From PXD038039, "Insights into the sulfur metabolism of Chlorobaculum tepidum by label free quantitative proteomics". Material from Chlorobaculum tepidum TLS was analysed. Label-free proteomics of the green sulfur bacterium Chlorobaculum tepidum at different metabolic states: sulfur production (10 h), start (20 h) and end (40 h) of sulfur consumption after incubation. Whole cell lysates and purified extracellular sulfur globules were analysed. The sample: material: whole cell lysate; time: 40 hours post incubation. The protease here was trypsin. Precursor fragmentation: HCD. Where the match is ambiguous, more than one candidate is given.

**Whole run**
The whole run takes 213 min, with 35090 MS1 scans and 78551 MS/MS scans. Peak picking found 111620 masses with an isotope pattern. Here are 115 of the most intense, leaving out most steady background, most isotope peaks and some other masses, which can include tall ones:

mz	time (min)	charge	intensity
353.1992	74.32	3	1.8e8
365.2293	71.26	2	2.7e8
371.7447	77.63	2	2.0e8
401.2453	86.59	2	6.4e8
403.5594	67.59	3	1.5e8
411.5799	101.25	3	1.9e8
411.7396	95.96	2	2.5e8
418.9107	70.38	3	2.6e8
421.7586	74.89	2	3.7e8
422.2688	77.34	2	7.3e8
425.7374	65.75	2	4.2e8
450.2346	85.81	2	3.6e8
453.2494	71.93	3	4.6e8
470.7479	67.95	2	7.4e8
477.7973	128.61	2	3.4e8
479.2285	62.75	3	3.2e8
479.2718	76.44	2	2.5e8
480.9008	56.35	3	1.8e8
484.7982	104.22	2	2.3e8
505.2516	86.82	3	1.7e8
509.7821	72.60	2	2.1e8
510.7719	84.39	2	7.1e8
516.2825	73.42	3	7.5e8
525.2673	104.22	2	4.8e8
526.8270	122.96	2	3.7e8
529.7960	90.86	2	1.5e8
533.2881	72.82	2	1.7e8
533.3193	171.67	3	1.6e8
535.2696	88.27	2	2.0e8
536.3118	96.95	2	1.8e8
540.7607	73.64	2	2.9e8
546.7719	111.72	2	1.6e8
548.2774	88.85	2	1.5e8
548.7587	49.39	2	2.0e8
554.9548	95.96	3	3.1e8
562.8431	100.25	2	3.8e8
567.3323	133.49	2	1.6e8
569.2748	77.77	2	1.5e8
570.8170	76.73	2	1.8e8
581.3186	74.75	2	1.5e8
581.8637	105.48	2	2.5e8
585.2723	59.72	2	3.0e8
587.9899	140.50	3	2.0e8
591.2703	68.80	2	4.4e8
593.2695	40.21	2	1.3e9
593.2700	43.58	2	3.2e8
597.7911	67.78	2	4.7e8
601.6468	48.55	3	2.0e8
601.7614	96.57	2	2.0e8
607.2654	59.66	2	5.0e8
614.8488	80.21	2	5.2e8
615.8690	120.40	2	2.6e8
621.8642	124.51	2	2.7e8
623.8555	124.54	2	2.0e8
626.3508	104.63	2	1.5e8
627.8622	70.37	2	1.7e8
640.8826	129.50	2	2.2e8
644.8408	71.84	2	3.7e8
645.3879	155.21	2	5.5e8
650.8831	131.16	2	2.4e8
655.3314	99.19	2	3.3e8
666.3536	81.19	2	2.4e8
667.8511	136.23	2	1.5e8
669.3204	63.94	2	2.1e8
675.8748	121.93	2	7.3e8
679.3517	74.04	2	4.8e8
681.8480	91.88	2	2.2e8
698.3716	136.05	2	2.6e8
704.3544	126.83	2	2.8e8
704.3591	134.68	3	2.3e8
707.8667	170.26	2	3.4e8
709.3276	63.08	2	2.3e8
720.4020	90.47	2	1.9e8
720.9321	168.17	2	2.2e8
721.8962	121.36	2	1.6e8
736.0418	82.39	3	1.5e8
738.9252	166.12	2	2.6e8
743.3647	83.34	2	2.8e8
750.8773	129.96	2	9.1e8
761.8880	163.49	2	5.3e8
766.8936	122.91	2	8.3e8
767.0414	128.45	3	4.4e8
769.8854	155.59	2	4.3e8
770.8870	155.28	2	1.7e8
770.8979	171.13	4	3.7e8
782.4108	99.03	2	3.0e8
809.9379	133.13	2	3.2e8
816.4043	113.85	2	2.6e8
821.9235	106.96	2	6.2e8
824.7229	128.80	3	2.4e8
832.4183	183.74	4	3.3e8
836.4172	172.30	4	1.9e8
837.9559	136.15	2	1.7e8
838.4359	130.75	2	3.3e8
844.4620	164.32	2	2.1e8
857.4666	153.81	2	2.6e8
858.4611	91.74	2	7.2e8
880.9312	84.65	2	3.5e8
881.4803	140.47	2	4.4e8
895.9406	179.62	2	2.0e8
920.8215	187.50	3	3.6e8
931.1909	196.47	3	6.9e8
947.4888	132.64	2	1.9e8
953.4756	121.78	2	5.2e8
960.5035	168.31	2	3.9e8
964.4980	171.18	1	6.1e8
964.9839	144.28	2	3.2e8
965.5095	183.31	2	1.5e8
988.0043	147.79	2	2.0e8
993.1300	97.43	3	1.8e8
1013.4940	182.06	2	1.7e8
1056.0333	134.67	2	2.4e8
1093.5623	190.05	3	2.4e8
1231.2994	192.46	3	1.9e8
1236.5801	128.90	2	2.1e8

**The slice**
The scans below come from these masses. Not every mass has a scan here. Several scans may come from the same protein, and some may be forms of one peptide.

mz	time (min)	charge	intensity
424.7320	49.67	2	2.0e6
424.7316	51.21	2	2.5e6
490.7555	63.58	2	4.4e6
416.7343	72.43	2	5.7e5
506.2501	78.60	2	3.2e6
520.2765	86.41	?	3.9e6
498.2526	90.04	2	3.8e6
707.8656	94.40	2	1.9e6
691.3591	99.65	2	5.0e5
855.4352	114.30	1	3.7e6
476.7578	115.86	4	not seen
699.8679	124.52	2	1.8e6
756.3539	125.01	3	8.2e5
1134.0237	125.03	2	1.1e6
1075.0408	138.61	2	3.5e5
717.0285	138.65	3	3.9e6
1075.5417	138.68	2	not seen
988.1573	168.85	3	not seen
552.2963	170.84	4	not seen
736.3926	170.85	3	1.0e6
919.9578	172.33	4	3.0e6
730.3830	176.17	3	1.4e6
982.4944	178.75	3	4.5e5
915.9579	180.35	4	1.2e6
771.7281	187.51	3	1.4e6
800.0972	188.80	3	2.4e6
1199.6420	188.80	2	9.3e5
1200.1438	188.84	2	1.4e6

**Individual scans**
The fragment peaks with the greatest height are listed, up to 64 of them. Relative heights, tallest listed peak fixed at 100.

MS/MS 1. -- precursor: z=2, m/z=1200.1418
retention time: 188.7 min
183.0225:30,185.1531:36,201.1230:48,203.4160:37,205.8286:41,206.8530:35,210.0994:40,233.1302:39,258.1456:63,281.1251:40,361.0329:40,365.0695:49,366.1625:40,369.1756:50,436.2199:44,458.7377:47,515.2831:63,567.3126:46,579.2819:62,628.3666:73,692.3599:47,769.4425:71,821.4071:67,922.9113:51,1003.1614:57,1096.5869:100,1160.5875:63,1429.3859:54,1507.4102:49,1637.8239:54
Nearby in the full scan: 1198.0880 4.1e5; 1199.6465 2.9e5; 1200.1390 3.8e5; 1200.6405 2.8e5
Potential peptides:
* EVVSGLIALIENPEIEIGDLM[Oxidation]K via the M+1 peak (60%)
Protein: DNA gyrase subunit A (gyrA, Q8KG27), if the peptide is right
Marked peaks:
  201.1230 a2
  258.1456 SGL internal
  515.2831 y5-CH4SO
  567.3126 b6-H2O
  579.2819 y5
  628.3666 y6-CH4SO
  692.3599 y6
  769.4425 b8
  821.4071 y7
  1096.5869 y10-CH4SO
  1160.5875 y10

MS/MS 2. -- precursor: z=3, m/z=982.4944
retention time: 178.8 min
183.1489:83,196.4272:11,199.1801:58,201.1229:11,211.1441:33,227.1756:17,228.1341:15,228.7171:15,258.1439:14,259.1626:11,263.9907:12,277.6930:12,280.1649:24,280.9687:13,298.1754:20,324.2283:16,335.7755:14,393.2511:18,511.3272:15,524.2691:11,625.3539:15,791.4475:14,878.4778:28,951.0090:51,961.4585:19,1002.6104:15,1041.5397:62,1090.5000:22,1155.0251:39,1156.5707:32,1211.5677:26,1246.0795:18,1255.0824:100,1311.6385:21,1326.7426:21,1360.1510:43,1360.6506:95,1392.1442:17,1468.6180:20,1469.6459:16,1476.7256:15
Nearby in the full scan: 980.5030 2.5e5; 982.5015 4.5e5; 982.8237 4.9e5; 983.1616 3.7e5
Potential peptides:
* ILPISIEEEMRDSYLDYSMSVIVSR (90%)
Protein: DNA gyrase subunit A (gyrA, Q8KG27)
Marked peaks:
  183.1489 LP-CO internal
  199.1801 a2
  201.1229 IS internal
  211.1441 LP internal
  227.1756 b2
  280.1649 PIS-H2O internal
  298.1754 PIS internal
  324.2283 b3
  791.4475 y7
  878.4778 y8
  961.4585 y16^2+
  1041.5397 y9
  1090.5000 y18^2+
  1155.0251 y19^2+
  1156.5707 y10
  1211.5677 y20^2+
  1246.0795 y21-H2O^2+
  1255.0824 y21^2+
  1360.1510 y23^2+
  1360.6506 y23^2+ iso1

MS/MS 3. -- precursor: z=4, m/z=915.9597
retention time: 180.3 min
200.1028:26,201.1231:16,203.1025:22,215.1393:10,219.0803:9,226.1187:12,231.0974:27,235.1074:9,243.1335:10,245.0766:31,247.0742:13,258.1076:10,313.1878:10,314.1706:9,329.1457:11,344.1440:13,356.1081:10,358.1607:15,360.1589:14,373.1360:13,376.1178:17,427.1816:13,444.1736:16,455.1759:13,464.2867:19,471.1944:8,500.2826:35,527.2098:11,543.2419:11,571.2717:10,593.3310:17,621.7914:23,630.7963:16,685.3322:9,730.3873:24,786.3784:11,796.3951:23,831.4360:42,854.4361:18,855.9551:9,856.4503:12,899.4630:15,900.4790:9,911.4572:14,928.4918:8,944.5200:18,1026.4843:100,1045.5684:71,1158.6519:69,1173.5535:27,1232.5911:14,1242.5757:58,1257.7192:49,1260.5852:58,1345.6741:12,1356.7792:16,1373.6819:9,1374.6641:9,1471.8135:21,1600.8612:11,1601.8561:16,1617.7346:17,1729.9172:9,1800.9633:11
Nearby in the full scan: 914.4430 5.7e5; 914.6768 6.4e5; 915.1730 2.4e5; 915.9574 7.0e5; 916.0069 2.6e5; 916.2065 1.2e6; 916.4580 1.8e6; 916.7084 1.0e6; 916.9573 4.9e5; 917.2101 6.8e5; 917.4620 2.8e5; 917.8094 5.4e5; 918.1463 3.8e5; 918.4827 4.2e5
Potential peptides:
* TELRPQEGDFSIEDMIAQEDVVITITHEGFIK (99%)
Protein: DNA gyrase subunit A (gyrA, Q8KG27)
Marked peaks:
  200.1028 AQ internal
  201.1231 SI internal
  203.1025 a2
  215.1393 IT internal
  219.0803 DM-CO internal
  226.1187 PQ internal
  231.0974 b2
  235.1074 FS internal
  243.1335 EL internal
  245.0766 ED internal
  247.0742 DM internal
  258.1076 QE internal
  313.1878 IAQ internal
  314.1706 DVV internal
  329.1457 AQE internal
  344.1440 EDV internal
  358.1607 IED internal
  360.1589 DMI internal
  373.1360 QED internal
  376.1178 EDM internal
  444.1736 AQED internal
  464.2867 y4
  500.2826 b4
  527.2098 PQEGD internal
  593.3310 y5
  621.7914 b11-H2O^2+
  630.7963 b11^2+
  730.3873 y6
  831.4360 y7
  854.4361 b7
  855.9551 y15-H2O^2+
  856.4503 y15-NH3^2+
  900.4790 y16^2+
  911.4572 b8
  944.5200 y8
  1026.4843 b9
  1045.5684 y9
  1158.6519 y10
  1173.5535 b10
  1232.5911 a11
  1242.5757 b11-H2O
  1257.7192 y11
  1260.5852 b11
  1356.7792 y12
  1471.8135 y13
  1600.8612 y14
  1601.8561 y14 iso1
  1617.7346 b14

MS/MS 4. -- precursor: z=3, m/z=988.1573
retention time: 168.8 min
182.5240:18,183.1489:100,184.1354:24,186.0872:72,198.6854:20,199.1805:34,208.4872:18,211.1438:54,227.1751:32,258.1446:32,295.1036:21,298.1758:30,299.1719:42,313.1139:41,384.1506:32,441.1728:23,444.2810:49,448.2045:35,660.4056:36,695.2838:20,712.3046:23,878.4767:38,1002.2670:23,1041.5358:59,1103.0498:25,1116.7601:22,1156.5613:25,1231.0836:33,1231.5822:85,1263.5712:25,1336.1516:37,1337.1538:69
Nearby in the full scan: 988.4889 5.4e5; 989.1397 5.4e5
Potential peptides:
* ILPISIEEEM[Oxidation]RDSYLDYSMSVIVSR via the M+1 peak (60%)
Protein: DNA gyrase subunit A (gyrA, Q8KG27), if the peptide is right
Marked peaks:
  199.1805 a2
  227.1751 b2
  660.4056 y6
  878.4767 y8
  1041.5358 y9
  1156.5613 y10

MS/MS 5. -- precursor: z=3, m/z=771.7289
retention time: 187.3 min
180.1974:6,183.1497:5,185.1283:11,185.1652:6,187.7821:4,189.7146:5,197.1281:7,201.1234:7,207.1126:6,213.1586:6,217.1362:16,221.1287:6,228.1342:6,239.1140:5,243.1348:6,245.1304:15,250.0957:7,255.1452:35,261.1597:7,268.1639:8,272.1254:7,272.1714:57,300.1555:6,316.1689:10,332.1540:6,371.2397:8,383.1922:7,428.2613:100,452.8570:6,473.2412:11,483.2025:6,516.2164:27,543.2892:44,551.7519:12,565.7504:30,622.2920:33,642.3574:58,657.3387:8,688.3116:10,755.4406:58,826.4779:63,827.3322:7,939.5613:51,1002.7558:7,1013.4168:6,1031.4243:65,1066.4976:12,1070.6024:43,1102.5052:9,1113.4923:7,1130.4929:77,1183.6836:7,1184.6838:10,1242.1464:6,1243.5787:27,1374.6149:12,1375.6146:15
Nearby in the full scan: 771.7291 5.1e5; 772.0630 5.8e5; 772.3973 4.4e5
Potential peptides:
* HTPM[Oxidation]QDTFGVIMLALVDGVPR (99%)
Protein: DNA gyrase subunit A (gyrA, Q8KG27)
Marked peaks:
  185.1283 LA internal
  185.1652 VI-CO internal
  197.1281 VP internal
  213.1586 VI internal
  217.1362 IM-CO internal
  239.1140 b2
  245.1304 IM internal
  255.1452 y2-NH3
  272.1254 VDG internal
  272.1714 y2
  316.1689 MLA internal
  371.2397 y3
  428.2613 y4
  483.2025 b4
  516.2164 b9^2+
  543.2892 y5
  565.7504 b10^2+
  622.2920 b11^2+
  642.3574 y6
  755.4406 y7
  826.4779 y8
  827.3322 b7
  939.5613 y9
  1013.4168 b9-H2O
  1031.4243 b9
  1066.4976 b10-CH4SO
  1070.6024 y10
  1102.5052 a10
  1130.4929 b10
  1183.6836 y11
  1184.6838 y11 iso1
  1243.5787 b11
  1374.6149 b12
  1375.6146 b12 iso1

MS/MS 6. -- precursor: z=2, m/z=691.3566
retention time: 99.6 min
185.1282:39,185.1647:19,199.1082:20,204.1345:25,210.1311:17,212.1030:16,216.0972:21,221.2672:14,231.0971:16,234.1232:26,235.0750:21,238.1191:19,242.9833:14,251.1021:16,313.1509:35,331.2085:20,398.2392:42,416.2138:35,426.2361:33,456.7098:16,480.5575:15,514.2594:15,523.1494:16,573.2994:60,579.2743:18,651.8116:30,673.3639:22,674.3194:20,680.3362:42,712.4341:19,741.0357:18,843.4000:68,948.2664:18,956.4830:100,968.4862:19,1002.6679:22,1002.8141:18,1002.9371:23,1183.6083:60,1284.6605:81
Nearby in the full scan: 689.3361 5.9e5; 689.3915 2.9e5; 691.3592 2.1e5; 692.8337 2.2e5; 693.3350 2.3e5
Potential peptides:
* PTGGIIYGYEGVR (99%)
Protein: DNA gyrase subunit A (gyrA, Q8KG27)
Marked peaks:
  199.1082 b2
  216.0972 TGG internal
  238.1191 b3-H2O
  313.1509 b4
  331.2085 y3
  398.2392 a5
  426.2361 b5
  680.3362 y6
  843.4000 y7
  956.4830 y8
  1183.6083 y11
  1284.6605 y12

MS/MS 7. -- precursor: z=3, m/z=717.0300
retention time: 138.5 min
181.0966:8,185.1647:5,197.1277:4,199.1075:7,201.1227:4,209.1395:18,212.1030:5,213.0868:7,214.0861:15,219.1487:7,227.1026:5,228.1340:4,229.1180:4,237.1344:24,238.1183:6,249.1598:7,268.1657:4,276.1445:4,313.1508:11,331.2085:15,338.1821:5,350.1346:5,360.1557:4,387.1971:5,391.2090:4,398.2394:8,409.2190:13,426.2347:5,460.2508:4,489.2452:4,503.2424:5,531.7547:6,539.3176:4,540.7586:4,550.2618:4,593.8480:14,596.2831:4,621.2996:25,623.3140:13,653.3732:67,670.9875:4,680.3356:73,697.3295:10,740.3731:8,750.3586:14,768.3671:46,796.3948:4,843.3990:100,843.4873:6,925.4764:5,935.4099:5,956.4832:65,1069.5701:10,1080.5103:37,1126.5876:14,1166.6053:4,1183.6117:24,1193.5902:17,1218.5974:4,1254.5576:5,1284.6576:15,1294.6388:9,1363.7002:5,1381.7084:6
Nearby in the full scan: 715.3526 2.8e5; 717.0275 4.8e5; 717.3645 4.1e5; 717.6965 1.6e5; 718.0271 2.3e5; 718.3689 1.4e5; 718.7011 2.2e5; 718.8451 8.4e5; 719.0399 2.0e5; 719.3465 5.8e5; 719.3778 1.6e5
Against scan 6, the neutral mass is about 767.37 Da heavier. Shared peaks include scan 6's y3, y6, y7, y8, y11 and y12. Moved by the same mass: that scan's b4 to 1080.5103 (b11 here), b5 to 1193.5902 (b12 here).
Potential peptides:
* HVTAPDFPTGGIIYGYEGVR (99%)
Protein: DNA gyrase subunit A (gyrA, Q8KG27)
Marked peaks:
  181.0966 PT-H2O internal
  199.1075 PT internal
  201.1227 VT internal
  209.1395 a2
  213.0868 PD internal
  228.1340 GGI internal
  237.1344 b2
  313.1508 PTGG internal
  331.2085 y3
  338.1821 b3
  350.1346 GYE internal
  360.1557 PDF internal
  391.2090 b4-H2O
  409.2190 b4
  426.2347 PTGGI internal
  460.2508 y4
  503.2424 b10-H2O^2+
  531.7547 b11-H2O^2+
  539.3176 PTGGII internal
  540.7586 b11^2+
  621.2996 b6
  623.3140 y5
  680.3356 y6
  740.3731 a7
  750.3586 b7-H2O
  768.3671 b7
  843.3990 y7
  956.4832 y8
  1069.5701 y9
  1080.5103 b11
  1126.5876 y10
  1183.6117 y11
  1193.5902 b12
  1284.6576 y12
  1363.7002 y13-H2O
  1381.7084 y13
Another precursor seems to contribute: FM[Oxidation]SVGEKVDDLDVFYPDR [z=3] - y3 387.1971, y4 550.2618, y5 697.3295, y6 796.3948, y10 1254.5576

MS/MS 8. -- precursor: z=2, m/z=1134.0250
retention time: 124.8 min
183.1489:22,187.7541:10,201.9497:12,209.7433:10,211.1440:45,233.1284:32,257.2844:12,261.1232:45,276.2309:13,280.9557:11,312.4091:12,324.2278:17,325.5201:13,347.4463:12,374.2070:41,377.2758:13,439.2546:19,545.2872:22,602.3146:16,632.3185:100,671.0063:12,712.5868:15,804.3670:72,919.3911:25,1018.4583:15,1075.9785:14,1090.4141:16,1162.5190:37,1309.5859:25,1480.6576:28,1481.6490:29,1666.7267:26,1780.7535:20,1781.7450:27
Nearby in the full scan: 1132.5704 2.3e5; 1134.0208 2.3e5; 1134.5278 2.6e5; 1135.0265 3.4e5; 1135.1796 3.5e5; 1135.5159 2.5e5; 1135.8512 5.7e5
Potential peptides:
* YPLIDGQGNFGSVDGDSPAAMR (99%)
Protein: DNA gyrase subunit A (gyrA, Q8KG27)
Marked peaks:
  183.1489 PL-CO internal
  211.1440 PL internal
  233.1284 a2
  261.1232 b2
  324.2278 PLI internal
  374.2070 b3
  439.2546 PLID internal
  545.2872 y5
  602.3146 b5
  632.3185 y6
  804.3670 y8
  919.3911 y9
  1018.4583 y10
  1162.5190 y12
  1309.5859 y13
  1480.6576 y15
  1481.6490 y15 iso1
  1780.7535 y18
  1781.7450 y18 iso1

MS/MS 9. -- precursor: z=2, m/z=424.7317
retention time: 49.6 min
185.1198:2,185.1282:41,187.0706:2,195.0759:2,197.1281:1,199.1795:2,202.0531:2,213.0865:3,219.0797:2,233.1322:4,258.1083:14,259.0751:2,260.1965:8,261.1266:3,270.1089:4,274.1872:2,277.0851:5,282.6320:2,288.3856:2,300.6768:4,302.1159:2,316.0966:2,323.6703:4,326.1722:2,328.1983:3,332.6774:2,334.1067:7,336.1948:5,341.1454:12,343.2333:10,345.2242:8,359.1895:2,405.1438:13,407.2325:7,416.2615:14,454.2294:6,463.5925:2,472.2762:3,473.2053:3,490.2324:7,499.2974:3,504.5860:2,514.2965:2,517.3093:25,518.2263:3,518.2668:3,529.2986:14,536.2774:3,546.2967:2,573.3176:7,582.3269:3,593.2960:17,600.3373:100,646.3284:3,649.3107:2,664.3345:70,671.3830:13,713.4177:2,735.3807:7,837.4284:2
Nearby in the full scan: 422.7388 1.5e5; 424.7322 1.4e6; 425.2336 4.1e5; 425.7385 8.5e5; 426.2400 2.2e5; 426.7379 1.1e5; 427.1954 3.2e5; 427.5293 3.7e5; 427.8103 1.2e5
Potential peptides:
* AIAGEM[Oxidation]LK (99%)
Protein: DNA gyrase subunit A (gyrA, Q8KG27)
Marked peaks:
  185.1282 b2
  258.1083 AGE internal
  260.1965 y2
  316.0966 GEM[Oxidation]-H2O internal
  334.1067 GEM[Oxidation] internal
  343.2333 y3-CH4SO
  405.1438 AGEM[Oxidation] internal
  407.2325 y3
  472.2762 y4-CH4SO
  518.2668 y4-H2O
  529.2986 y5-CH4SO
  536.2774 y4
  593.2960 y5
  600.3373 y6-CH4SO
  646.3284 y6-H2O
  664.3345 y6
  713.4177 y7-CH4SO
Another precursor seems to contribute: LAM[Oxidation]TAAVR [z=2] - y2 274.1872, y3 345.2242, y4 416.2615, y5 517.3093, y7 735.3807

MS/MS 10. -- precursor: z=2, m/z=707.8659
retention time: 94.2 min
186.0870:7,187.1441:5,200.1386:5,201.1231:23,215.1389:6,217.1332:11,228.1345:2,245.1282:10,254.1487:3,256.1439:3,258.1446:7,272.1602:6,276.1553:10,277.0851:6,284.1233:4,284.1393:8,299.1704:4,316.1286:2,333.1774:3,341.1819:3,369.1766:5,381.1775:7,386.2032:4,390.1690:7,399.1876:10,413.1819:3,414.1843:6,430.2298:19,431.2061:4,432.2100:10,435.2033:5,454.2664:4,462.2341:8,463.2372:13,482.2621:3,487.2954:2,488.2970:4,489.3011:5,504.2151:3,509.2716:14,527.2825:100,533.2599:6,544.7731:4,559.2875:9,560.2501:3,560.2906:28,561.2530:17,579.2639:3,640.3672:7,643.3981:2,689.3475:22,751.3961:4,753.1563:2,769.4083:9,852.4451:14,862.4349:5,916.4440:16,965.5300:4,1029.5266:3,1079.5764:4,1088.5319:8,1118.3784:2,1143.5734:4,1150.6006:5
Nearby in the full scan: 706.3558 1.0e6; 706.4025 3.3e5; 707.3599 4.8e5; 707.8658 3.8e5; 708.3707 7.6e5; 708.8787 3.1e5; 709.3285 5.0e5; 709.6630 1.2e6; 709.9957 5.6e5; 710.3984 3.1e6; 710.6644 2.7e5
Potential peptides:
* SLANIM[Oxidation]ELPPGEK (99%)
Protein: DNA gyrase subunit A (gyrA, Q8KG27)
Marked peaks:
  186.0870 AN internal
  200.1386 NI-CO internal
  201.1231 b2
  228.1345 NI internal
  254.1487 b3-H2O
  258.1446 y2-H2O
  272.1602 b3
  276.1553 y2
  277.0851 M[Oxidation]E internal
  284.1233 PGE internal
  299.1704 LAN internal
  333.1774 y3
  369.1766 b4-NH3
  381.1775 PPGE internal
  386.2032 b4
  390.1690 IM[Oxidation]E internal
  430.2298 y4
  482.2621 b5-NH3
  504.2151 NIM[Oxidation]E internal
  509.2716 y5-H2O
  527.2825 y5
  640.3672 y6
  751.3961 y7-H2O
  769.4083 y7
  852.4451 y8-CH4SO
  916.4440 y8
  965.5300 y9-CH4SO
  1029.5266 y9
  1079.5764 y10-CH4SO
  1143.5734 y10

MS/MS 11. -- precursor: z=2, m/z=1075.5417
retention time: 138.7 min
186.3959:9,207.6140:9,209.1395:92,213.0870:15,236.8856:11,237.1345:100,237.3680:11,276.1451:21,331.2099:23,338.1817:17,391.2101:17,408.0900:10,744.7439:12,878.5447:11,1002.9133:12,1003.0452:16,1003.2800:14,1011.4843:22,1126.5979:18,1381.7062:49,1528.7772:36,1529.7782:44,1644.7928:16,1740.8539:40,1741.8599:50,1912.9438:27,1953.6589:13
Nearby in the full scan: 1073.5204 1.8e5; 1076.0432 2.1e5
Potential peptides:
* HVTAPDFPTGGIIYGYEGVR via the M+1 peak (90%)
Protein: DNA gyrase subunit A (gyrA, Q8KG27)
Marked peaks:
  209.1395 a2
  213.0870 PD internal
  237.1345 b2
  331.2099 y3
  338.1817 b3
  391.2101 b4-H2O
  1126.5979 y10
  1381.7062 y13
  1528.7772 y14
  1529.7782 y14 iso1
  1740.8539 y16
  1741.8599 y16 iso1
  1912.9438 y18

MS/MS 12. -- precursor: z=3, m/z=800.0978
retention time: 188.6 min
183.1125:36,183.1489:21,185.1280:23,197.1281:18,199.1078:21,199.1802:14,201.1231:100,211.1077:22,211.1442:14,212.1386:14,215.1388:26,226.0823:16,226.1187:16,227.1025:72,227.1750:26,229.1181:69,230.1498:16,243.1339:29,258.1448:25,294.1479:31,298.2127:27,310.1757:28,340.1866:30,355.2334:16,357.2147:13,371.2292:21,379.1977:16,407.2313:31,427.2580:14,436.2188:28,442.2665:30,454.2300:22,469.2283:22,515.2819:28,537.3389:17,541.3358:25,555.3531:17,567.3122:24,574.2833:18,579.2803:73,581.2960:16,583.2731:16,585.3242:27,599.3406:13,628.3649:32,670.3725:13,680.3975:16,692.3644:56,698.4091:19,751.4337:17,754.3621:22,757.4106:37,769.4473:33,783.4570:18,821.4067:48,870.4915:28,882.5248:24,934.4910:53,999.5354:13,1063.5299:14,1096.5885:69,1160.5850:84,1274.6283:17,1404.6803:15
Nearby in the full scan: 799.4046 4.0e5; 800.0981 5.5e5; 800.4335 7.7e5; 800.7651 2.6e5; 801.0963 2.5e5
Potential peptides:
* EVVSGLIALIENPEIEIGDLM[Oxidation]K (99%)
Protein: DNA gyrase subunit A (gyrA, Q8KG27)
Marked peaks:
  185.1280 IA internal
  199.1078 PE-CO internal
  199.1802 LI-CO internal
  201.1231 a2
  211.1077 b2-H2O
  215.1388 IE-CO internal
  227.1025 PE internal
  227.1750 LI internal
  229.1181 b2
  230.1498 y2-CH4SO
  243.1339 IE internal
  258.1448 SGL internal
  294.1479 y2
  298.2127 LIA internal
  310.1757 b3-H2O
  340.1866 PEI internal
  355.2334 GLIA internal
  357.2147 VSGL internal
  371.2292 SGLI internal
  407.2313 y3
  427.2580 ALIE internal
  454.2300 b5-H2O
  469.2283 PEIE internal
  515.2819 y5-CH4SO
  567.3122 b6-H2O
  579.2803 y5
  585.3242 b6
  628.3649 y6-CH4SO
  680.3975 b7-H2O
  692.3644 y6
  698.4091 b7
  751.4337 b8-H2O
  757.4106 y7-CH4SO
  769.4473 b8
  821.4067 y7
  870.4915 y8-CH4SO
  882.5248 b9
  934.4910 y8
  999.5354 y9-CH4SO
  1063.5299 y9
  1096.5885 y10-CH4SO
  1160.5850 y10
  1274.6283 y11

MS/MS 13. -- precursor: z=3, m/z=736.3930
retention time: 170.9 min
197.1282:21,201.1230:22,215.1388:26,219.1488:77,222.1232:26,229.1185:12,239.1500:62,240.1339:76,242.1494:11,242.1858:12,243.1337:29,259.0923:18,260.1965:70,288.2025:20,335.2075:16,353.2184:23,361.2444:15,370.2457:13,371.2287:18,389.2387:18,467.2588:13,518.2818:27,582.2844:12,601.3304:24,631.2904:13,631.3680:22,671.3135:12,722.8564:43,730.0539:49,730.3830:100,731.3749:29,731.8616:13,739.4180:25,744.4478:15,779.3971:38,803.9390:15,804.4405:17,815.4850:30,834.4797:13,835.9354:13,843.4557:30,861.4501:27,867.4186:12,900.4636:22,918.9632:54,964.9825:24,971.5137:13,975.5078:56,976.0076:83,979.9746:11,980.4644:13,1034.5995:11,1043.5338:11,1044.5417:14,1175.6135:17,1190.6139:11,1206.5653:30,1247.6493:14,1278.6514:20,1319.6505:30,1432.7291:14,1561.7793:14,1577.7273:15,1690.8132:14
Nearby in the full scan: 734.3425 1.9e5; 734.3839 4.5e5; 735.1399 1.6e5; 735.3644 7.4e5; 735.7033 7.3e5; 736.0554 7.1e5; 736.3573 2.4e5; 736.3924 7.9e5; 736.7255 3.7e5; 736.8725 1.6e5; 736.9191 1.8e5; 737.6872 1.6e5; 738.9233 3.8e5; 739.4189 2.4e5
Potential peptides:
* QKIDDEYRETLALIEELK via the M+1 peak (99%)
Protein: DNA gyrase subunit A (gyrA, Q8KG27)
Marked peaks:
  197.1282 TL-H2O internal
  201.1230 ID-CO internal
  215.1388 TL internal
  229.1185 ID internal
  239.1500 b2-H2O
  240.1339 b2-NH3
  242.1858 y2-H2O
  243.1337 IE internal
  259.0923 EE internal
  260.1965 y2
  353.2184 b3-NH3
  370.2457 b3
  371.2287 y3-H2O
  389.2387 y3
  467.2588 b4-H2O
  518.2818 y4
  582.2844 b5-H2O
  631.2904 b10-NH3^2+
  631.3680 y5
  722.8564 b12-H2O^2+
  730.0539 prec-H2O^3+
  730.3830 prec-NH3^3+
  731.8616 b12^2+
  739.4180 y12^2+
  744.4478 y6
  779.3971 b13-H2O^2+
  803.9390 y13^2+
  804.4405 y13^2+ iso1
  815.4850 y7
  835.9354 b14-H2O^2+
  861.4501 y14^2+
  900.4636 b15-H2O^2+
  918.9632 y15^2+
  964.9825 b16-H2O^2+
  975.5078 y16^2+
  976.0076 y16^2+ iso1

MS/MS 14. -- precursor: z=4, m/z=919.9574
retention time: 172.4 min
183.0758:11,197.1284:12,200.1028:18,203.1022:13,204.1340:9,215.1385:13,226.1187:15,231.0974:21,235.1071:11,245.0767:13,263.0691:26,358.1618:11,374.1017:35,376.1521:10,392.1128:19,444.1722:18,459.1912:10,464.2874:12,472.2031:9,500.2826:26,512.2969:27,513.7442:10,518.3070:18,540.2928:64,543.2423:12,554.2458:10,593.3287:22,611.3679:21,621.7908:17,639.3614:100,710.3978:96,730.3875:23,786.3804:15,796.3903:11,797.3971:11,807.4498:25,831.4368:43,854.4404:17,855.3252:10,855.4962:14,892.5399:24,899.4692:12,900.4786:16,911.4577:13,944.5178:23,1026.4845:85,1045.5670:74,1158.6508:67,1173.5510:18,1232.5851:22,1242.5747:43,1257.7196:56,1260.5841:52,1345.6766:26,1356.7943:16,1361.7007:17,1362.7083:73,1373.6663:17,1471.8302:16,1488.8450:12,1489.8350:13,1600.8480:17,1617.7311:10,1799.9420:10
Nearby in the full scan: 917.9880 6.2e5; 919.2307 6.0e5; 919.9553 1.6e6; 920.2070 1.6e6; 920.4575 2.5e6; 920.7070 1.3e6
Compared with scan 3, the neutral mass is about 15.99 Da heavier. Shared peaks include scan 3's y7, y8, y9, y10, y11, y12, y14 and y16^2+.
Potential peptides:
* TELRPQEGDFSIEDM[Oxidation]IAQEDVVITITHEGFIK (99%)
Protein: DNA gyrase subunit A (gyrA, Q8KG27)
Marked peaks:
  197.1284 IT-H2O internal
  200.1028 AQ internal
  203.1022 a2
  204.1340 y3^2+
  215.1385 IT internal
  226.1187 PQ internal
  231.0974 b2
  235.1071 FS internal
  245.0767 ED internal
  263.0691 DM[Oxidation] internal
  358.1618 IED internal
  374.1017 EDM[Oxidation]-H2O internal
  376.1521 DM[Oxidation]I internal
  392.1128 EDM[Oxidation] internal
  444.1722 AQED internal
  464.2874 y4
  472.2031 QEDV internal
  500.2826 b4
  513.7442 b9^2+
  593.3287 y5
  621.7908 b11-H2O^2+
  730.3875 y6
  831.4368 y7
  854.4404 b7
  900.4786 y16^2+
  911.4577 b8
  944.5178 y8
  1026.4845 b9
  1045.5670 y9
  1158.6508 y10
  1173.5510 b10
  1232.5851 a11
  1242.5747 b11-H2O
  1257.7196 y11
  1260.5841 b11
  1345.6766 a12
  1356.7943 y12
  1373.6663 b12
  1600.8480 y14
  1617.7311 b14
  1799.9420 y16

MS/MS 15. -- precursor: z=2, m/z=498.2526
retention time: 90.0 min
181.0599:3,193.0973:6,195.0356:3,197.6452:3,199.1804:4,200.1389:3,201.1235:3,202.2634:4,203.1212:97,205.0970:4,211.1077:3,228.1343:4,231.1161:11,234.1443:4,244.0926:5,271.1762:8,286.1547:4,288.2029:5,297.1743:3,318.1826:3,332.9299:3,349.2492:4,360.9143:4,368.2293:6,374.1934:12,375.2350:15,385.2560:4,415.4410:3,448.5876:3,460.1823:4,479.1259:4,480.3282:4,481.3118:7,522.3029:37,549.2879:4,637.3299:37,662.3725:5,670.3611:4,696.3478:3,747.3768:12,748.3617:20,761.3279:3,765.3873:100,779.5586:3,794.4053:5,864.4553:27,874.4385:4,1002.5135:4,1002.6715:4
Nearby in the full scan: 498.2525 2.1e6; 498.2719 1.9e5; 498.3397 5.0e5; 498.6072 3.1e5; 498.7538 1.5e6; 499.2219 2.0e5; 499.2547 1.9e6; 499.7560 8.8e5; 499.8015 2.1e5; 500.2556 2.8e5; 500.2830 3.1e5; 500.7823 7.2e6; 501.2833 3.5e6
Potential peptides:
* MVQDFSLR (99%)
Protein: DNA gyrase subunit A (gyrA, Q8KG27)
Marked peaks:
  200.1389 VQ-CO internal
  201.1235 SL internal
  203.1212 a2
  228.1343 VQ internal
  231.1161 b2
  244.0926 QD internal
  271.1762 y2-NH3
  288.2029 y2
  374.1934 y6-H2O^2+
  375.2350 y3
  522.3029 y4
  637.3299 y5
  747.3768 y6-H2O
  748.3617 y6-NH3
  765.3873 y6
  864.4553 y7

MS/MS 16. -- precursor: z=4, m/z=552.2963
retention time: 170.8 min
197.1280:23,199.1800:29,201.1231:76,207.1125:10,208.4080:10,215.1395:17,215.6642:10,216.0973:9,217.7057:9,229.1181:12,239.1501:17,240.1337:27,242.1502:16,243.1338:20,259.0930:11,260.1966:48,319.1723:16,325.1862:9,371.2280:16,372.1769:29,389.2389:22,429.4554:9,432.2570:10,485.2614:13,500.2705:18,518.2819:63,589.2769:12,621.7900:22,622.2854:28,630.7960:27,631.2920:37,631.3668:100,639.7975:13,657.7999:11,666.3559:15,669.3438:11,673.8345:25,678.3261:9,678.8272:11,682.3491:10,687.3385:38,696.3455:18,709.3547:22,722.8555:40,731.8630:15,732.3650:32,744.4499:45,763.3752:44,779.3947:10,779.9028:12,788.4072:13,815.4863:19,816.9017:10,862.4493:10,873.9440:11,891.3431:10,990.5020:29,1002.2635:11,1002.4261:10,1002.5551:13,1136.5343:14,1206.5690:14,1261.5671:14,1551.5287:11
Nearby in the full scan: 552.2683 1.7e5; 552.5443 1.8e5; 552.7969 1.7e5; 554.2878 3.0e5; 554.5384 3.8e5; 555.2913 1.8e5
Potential peptides:
* QKIDDEYRETLALIEELK (90%)
Protein: DNA gyrase subunit A (gyrA, Q8KG27)
Marked peaks:
  197.1280 TL-H2O internal
  201.1231 ID-CO internal
  215.1395 TL internal
  229.1181 ID internal
  239.1501 b2-H2O
  240.1337 b2-NH3
  243.1338 IE internal
  259.0930 EE internal
  260.1966 y2
  371.2280 y3-H2O
  372.1769 IEE internal
  389.2389 y3
  485.2614 LIEE internal
  500.2705 y4-H2O
  518.2819 y4
  589.2769 b9^2+
  630.7960 b10-H2O^2+
  631.2920 b10-NH3^2+
  631.3668 y5
  639.7975 b10^2+
  687.3385 b11-H2O^2+
  696.3455 b11^2+
  722.8555 b12-H2O^2+
  731.8630 b12^2+
  744.4499 y6
  779.3947 b13-H2O^2+
  779.9028 b13-H2O^2+ iso1
  788.4072 b13^2+
  815.4863 y7
  1261.5671 b10-NH3

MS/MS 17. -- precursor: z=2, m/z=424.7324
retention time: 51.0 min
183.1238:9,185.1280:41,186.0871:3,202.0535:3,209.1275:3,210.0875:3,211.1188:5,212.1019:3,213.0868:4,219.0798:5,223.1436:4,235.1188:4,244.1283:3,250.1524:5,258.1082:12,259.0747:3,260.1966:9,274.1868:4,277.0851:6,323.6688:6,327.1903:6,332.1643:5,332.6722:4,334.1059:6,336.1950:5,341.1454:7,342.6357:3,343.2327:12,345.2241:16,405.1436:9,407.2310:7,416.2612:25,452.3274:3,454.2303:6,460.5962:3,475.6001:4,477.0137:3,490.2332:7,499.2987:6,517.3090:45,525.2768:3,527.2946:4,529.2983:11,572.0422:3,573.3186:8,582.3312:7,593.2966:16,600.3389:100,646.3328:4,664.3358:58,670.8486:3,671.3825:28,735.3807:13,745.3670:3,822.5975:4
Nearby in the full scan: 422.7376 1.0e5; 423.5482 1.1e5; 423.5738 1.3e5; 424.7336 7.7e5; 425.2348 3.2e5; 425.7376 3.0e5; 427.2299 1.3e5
Potential peptides:
* LAM[Oxidation]TAAVR (85%)
* AIAGEM[Oxidation]LK (10%)
The evidence is split between these peptides.
Protein: fructose-bisphosphate aldolase (fbaA, Q8KDJ7)
Marked peaks, assuming the first:
  185.1280 b2
  244.1283 TAA internal
  250.1524 y5-H2O^2+
  274.1868 y2
  323.6688 y6-H2O^2+
  332.1643 b3
  332.6722 y6^2+
  345.2241 y3
  416.2612 y4
  499.2987 y5-H2O
  517.3090 y5
  646.3328 y6-H2O
  671.3825 y7-CH4SO
  735.3807 y7

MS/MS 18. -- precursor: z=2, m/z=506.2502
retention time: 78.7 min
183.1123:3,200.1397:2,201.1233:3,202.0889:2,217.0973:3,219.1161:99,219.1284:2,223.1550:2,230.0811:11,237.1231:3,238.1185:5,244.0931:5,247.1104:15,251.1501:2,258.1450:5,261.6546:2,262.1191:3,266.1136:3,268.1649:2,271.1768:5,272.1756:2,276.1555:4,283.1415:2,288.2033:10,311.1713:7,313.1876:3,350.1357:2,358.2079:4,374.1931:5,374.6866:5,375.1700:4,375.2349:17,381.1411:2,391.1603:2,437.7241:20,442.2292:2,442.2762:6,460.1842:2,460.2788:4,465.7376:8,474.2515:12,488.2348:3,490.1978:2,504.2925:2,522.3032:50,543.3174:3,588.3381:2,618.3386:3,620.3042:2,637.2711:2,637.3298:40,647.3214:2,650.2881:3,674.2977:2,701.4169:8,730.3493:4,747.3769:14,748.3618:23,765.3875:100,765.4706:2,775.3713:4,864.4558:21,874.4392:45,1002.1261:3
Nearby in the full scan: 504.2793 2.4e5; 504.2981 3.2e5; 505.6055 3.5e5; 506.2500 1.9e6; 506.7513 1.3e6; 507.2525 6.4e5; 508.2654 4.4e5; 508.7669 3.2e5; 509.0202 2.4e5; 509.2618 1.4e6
Compared with scan 15, this peptide measures about 16.00 Da heavier. Shared peaks include scan 15's y2, y3, y4, y5, y6 and y7. Moved by the same mass: that scan's b2 to 247.1104.
Potential peptides:
* M[Oxidation]VQDFSLR (99%)
Protein: DNA gyrase subunit A (gyrA, Q8KG27)
Marked peaks:
  183.1123 b2-CH4SO
  201.1233 SL internal
  219.1161 a2
  244.0931 QD internal
  247.1104 b2
  261.6546 y4^2+
  271.1768 y2-NH3
  288.2033 y2
  311.1713 b3-CH4SO
  350.1357 DFS internal
  358.2079 y3-NH3
  374.1931 y6-H2O^2+
  374.6866 y6-NH3^2+
  375.1700 b3
  375.2349 y3
  391.1603 QDF internal
  474.2515 prec-CH4SO^2+
  490.1978 b4
  504.2925 y4-H2O
  522.3032 y4
  620.3042 y5-NH3
  637.2711 b5
  637.3298 y5
  747.3769 y6-H2O
  748.3618 y6-NH3
  765.3875 y6
  864.4558 y7

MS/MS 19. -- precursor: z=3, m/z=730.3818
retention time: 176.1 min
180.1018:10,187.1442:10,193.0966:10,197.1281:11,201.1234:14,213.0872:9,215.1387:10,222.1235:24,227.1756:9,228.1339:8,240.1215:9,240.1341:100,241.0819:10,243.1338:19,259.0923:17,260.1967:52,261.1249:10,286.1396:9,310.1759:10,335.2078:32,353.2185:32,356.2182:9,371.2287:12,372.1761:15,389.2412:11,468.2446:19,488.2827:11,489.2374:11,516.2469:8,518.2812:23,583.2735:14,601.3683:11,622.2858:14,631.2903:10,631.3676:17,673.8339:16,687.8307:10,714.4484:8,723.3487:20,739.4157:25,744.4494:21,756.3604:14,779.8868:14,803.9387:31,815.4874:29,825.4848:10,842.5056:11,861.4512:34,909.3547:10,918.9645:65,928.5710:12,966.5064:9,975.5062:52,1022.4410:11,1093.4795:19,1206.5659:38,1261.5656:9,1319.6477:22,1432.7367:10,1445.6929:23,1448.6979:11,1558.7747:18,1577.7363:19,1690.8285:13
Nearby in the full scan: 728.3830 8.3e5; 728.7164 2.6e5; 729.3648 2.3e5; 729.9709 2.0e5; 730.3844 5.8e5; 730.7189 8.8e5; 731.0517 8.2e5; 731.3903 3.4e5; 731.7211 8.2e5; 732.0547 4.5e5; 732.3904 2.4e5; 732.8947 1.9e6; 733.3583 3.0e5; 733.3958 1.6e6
Relative to scan 16, this peptide measures about 17.03 Da lighter. Recurring here: that scan's y2, y3, y4, y5, y6 and y7. Moved by the same mass, divided by the ion's charge: scan 16's b10^2+ to 631.2903, b11^2+ to 687.8307, b12^2+ to 723.3487, b13^2+ to 779.8868.
Potential peptides:
* [Gln->pyro-Glu]-QKIDDEYRETLALIEELK (99%)
Protein: DNA gyrase subunit A (gyrA, Q8KG27)
Marked peaks:
  187.1442 TL-CO internal
  197.1281 TL-H2O internal
  215.1387 TL internal
  222.1235 b2-H2O
  227.1756 LI internal
  240.1341 b2
  241.0819 EE-H2O internal
  243.1338 IE internal
  259.0923 EE internal
  260.1967 y2
  335.2078 b3-H2O
  353.2185 b3
  356.2182 LIE internal
  371.2287 y3-H2O
  372.1761 IEE internal
  389.2412 y3
  468.2446 b4
  516.2469 b8^2+
  518.2812 y4
  583.2735 b5
  622.2858 b10-H2O^2+
  631.2903 b10^2+
  631.3676 y5
  687.8307 b11^2+
  723.3487 b12^2+
  739.4157 y12^2+
  744.4494 y6
  779.8868 b13^2+
  803.9387 y13^2+
  815.4874 y7
  861.4512 y14^2+
  918.9645 y15^2+
  928.5710 y8
  966.5064 y16-H2O^2+
  975.5062 y16^2+
  1261.5656 b10
  1445.6929 b12
  1558.7747 b13
Another precursor seems to contribute: IM[Oxidation]VEPTSVEETIQILNNIK [z=3] - b2 261.1249, y4 488.2827, b4 489.2374, y5 601.3683, y6 714.4484, y7 842.5056

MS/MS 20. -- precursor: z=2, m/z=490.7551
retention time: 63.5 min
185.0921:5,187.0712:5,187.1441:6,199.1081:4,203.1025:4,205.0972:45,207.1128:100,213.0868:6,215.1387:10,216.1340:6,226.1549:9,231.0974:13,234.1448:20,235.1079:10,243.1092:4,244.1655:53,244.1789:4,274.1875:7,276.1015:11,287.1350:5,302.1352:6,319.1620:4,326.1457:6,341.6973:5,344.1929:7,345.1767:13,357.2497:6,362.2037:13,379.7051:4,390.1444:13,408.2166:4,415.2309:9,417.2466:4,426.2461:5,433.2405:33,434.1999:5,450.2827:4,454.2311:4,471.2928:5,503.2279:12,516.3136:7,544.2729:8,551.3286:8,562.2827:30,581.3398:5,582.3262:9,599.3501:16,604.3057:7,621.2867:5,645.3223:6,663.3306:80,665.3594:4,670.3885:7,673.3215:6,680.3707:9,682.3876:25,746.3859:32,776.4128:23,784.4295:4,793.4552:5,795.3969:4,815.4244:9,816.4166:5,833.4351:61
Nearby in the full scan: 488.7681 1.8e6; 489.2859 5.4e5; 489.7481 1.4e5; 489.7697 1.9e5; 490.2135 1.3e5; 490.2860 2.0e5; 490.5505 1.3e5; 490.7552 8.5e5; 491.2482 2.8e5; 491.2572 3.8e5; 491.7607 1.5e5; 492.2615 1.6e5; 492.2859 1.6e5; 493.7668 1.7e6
Potential peptides:
* FGLTEAQSK (99%)
Protein: DNA gyrase subunit A (gyrA, Q8KG27)
Marked peaks:
  187.1441 LT-CO internal
  203.1025 TE-CO internal
  205.0972 b2
  213.0868 TE-H2O internal
  215.1387 LT internal
  216.1340 y2-H2O
  231.0974 TE internal
  234.1448 y2
  287.1350 AQS internal
  302.1352 TEA internal
  344.1929 y3-H2O
  345.1767 y3-NH3
  362.2037 y3
  379.7051 y7-H2O^2+
  408.2166 y8-H2O^2+
  415.2309 y4-H2O
  433.2405 y4
  544.2729 y5-H2O
  562.2827 y5
  645.3223 y6-H2O
  663.3306 y6
  776.4128 y7
  815.4244 y8-H2O
  816.4166 y8-NH3
  833.4351 y8
Another precursor seems to contribute: DALETFKR [z=2] - b2 187.0712, y3 450.2827, y4 551.3286, y5 680.3707, y6 793.4552

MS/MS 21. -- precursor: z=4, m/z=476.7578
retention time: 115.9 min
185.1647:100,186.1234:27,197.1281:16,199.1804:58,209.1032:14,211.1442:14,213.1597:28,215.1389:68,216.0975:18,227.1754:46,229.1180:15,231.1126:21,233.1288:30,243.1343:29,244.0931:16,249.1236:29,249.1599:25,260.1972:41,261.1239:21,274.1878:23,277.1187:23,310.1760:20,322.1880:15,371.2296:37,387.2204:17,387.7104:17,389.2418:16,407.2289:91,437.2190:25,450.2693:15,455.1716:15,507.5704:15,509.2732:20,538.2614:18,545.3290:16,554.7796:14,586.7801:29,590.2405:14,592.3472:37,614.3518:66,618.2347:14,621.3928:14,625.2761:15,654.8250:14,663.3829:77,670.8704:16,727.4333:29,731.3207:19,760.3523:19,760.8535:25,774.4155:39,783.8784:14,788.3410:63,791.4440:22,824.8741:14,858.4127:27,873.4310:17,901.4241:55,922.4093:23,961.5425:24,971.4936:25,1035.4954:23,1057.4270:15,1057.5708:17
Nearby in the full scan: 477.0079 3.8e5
Potential peptides:
* VLYGMHELGLQAGKPYK (99%)
Protein: DNA gyrase subunit A (gyrA, Q8KG27)
Marked peaks:
  185.1647 a2
  213.1597 b2
  310.1760 y2
  387.7104 y7-NH3^2+
  407.2289 y3
  455.1716 GMHE internal
  592.3472 y5
  663.3829 y6
  670.8704 y12^2+
  774.4155 y7-NH3
  791.4440 y7
  961.5425 y9

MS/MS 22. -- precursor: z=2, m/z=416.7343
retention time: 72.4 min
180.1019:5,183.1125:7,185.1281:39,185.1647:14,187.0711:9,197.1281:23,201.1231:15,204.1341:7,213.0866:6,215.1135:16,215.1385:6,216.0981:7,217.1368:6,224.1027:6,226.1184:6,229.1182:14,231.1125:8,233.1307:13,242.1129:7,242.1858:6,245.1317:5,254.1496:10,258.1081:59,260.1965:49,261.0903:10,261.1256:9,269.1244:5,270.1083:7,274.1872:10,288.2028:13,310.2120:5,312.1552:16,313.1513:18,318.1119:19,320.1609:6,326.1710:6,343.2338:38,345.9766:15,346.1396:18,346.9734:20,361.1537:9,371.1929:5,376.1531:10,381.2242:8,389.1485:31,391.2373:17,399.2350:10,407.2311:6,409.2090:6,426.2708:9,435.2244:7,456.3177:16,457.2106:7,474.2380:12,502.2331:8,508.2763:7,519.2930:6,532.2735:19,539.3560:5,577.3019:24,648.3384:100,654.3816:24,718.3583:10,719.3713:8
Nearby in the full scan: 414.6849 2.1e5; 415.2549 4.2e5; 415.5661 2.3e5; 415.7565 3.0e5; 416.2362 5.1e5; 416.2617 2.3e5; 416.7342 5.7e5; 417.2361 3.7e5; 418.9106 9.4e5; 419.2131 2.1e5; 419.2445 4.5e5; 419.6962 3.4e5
Against scan 9, the neutral mass is about 15.99 Da lighter. Shared peaks include scan 9's b2 and y2. Shifted by that mass: scan 9's y3 to 391.2373, y5 to 577.3019, y6 to 648.3384.
Potential peptides:
* AIAGEMLK (90%)
Protein: DNA gyrase subunit A (gyrA, Q8KG27)
Marked peaks:
  185.1281 b2
  242.1858 y2-H2O
  258.1081 AGE internal
  260.1965 y2
  318.1119 GEM internal
  371.1929 IAGE internal
  389.1485 AGEM internal
  391.2373 y3
  577.3019 y5
  648.3384 y6

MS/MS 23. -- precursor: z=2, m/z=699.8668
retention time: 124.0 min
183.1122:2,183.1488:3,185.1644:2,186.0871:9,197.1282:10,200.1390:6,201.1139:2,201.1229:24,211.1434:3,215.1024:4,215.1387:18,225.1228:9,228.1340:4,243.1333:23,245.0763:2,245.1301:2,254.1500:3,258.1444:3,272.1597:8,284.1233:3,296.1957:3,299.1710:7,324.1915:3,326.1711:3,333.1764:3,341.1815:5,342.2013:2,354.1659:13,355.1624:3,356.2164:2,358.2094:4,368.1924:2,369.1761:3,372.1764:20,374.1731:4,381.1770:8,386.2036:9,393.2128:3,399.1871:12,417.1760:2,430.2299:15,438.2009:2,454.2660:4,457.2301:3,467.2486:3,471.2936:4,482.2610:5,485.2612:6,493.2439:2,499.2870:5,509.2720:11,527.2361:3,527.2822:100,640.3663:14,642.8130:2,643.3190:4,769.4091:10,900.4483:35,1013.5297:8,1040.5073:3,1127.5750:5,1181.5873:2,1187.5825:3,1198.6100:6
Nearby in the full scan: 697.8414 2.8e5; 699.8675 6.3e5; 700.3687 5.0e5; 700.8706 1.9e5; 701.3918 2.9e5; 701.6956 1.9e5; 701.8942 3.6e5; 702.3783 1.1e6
Against scan 10, the neutral mass is about 16.00 Da lighter. Shared peaks include scan 10's b2, b3, b4, y3, y4, y5, y6 and y7. Moved by the same mass: that scan's y8 to 900.4483, y9 to 1013.5297, y10 to 1127.5750.
Potential peptides:
* SLANIMELPPGEK (99%)
Protein: DNA gyrase subunit A (gyrA, Q8KG27)
Marked peaks:
  183.1122 b2-H2O
  183.1488 LP-CO internal
  186.0871 AN internal
  200.1390 NI-CO internal
  201.1229 b2
  211.1434 LP internal
  215.1387 EL-CO internal
  225.1228 EL-H2O internal
  228.1340 NI internal
  243.1333 EL internal
  245.1301 IM internal
  254.1500 b3-H2O
  258.1444 y2-H2O
  272.1597 b3
  284.1233 PGE internal
  299.1710 LAN internal
  333.1764 y3
  358.2094 a4
  368.1924 b4-H2O
  369.1761 b4-NH3
  374.1731 IME internal
  381.1770 PPGE internal
  386.2036 b4
  430.2299 y4
  471.2936 a5
  482.2610 b5-NH3
  499.2870 b5
  509.2720 y5-H2O
  527.2822 y5
  640.3663 y6
  769.4091 y7
  900.4483 y8
  1013.5297 y9
  1127.5750 y10
  1181.5873 y11-NH3
  1198.6100 y11

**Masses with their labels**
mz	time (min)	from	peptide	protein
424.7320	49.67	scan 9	AIAGEM[Oxidation]LK	gyrA
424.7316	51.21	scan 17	LAM[Oxidation]TAAVR	fbaA
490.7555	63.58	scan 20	FGLTEAQSK	gyrA
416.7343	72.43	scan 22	AIAGEMLK	gyrA
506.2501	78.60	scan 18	M[Oxidation]VQDFSLR	gyrA
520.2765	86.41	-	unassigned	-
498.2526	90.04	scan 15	MVQDFSLR	gyrA
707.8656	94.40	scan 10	SLANIM[Oxidation]ELPPGEK	gyrA
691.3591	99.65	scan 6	PTGGIIYGYEGVR	gyrA
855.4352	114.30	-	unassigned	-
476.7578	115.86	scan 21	VLYGMHELGLQAGKPYK	gyrA
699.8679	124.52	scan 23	SLANIMELPPGEK	gyrA
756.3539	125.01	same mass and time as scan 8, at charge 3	YPLIDGQGNFGSVDGDSPAAMR	gyrA
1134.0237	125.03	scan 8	YPLIDGQGNFGSVDGDSPAAMR	gyrA
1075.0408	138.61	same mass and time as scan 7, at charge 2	HVTAPDFPTGGIIYGYEGVR	gyrA
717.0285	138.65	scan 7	HVTAPDFPTGGIIYGYEGVR	gyrA
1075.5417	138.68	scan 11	HVTAPDFPTGGIIYGYEGVR via the M+1 peak	gyrA
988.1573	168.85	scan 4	ILPISIEEEM[Oxidation]RDSYLDYSMSVIVSR via the M+1 peak (uncertain)	gyrA, if the peptide is right
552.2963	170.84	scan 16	QKIDDEYRETLALIEELK	gyrA
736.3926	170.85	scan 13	QKIDDEYRETLALIEELK via the M+1 peak	gyrA
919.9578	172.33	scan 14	TELRPQEGDFSIEDM[Oxidation]IAQEDVVITITHEGFIK	gyrA
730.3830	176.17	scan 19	[Gln->pyro-Glu]-QKIDDEYRETLALIEELK	gyrA
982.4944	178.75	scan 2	ILPISIEEEMRDSYLDYSMSVIVSR	gyrA
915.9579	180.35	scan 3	TELRPQEGDFSIEDMIAQEDVVITITHEGFIK	gyrA
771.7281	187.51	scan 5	HTPM[Oxidation]QDTFGVIMLALVDGVPR	gyrA
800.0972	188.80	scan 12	EVVSGLIALIENPEIEIGDLM[Oxidation]K	gyrA
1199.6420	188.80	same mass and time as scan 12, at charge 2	EVVSGLIALIENPEIEIGDLM[Oxidation]K	gyrA
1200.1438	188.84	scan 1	EVVSGLIALIENPEIEIGDLM[Oxidation]K via the M+1 peak (uncertain)	gyrA, if the peptide is right

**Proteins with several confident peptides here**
- Scans 2, 3, 5, 6, 7, 8, 9, 10, 11, 12, 13, 14, 15, 16, 18, 19, 20, 21, 22 and 23: 13 peptides of DNA gyrase subunit A (gyrA, Q8KG27). These scans cover residues 6-30, 46-62, 90-119, 127-134, 187-228, 321-341, 412-420, 436-453, 483-514 and 582-594 of its 826 residues. Scans 1 and 4 may belong here too.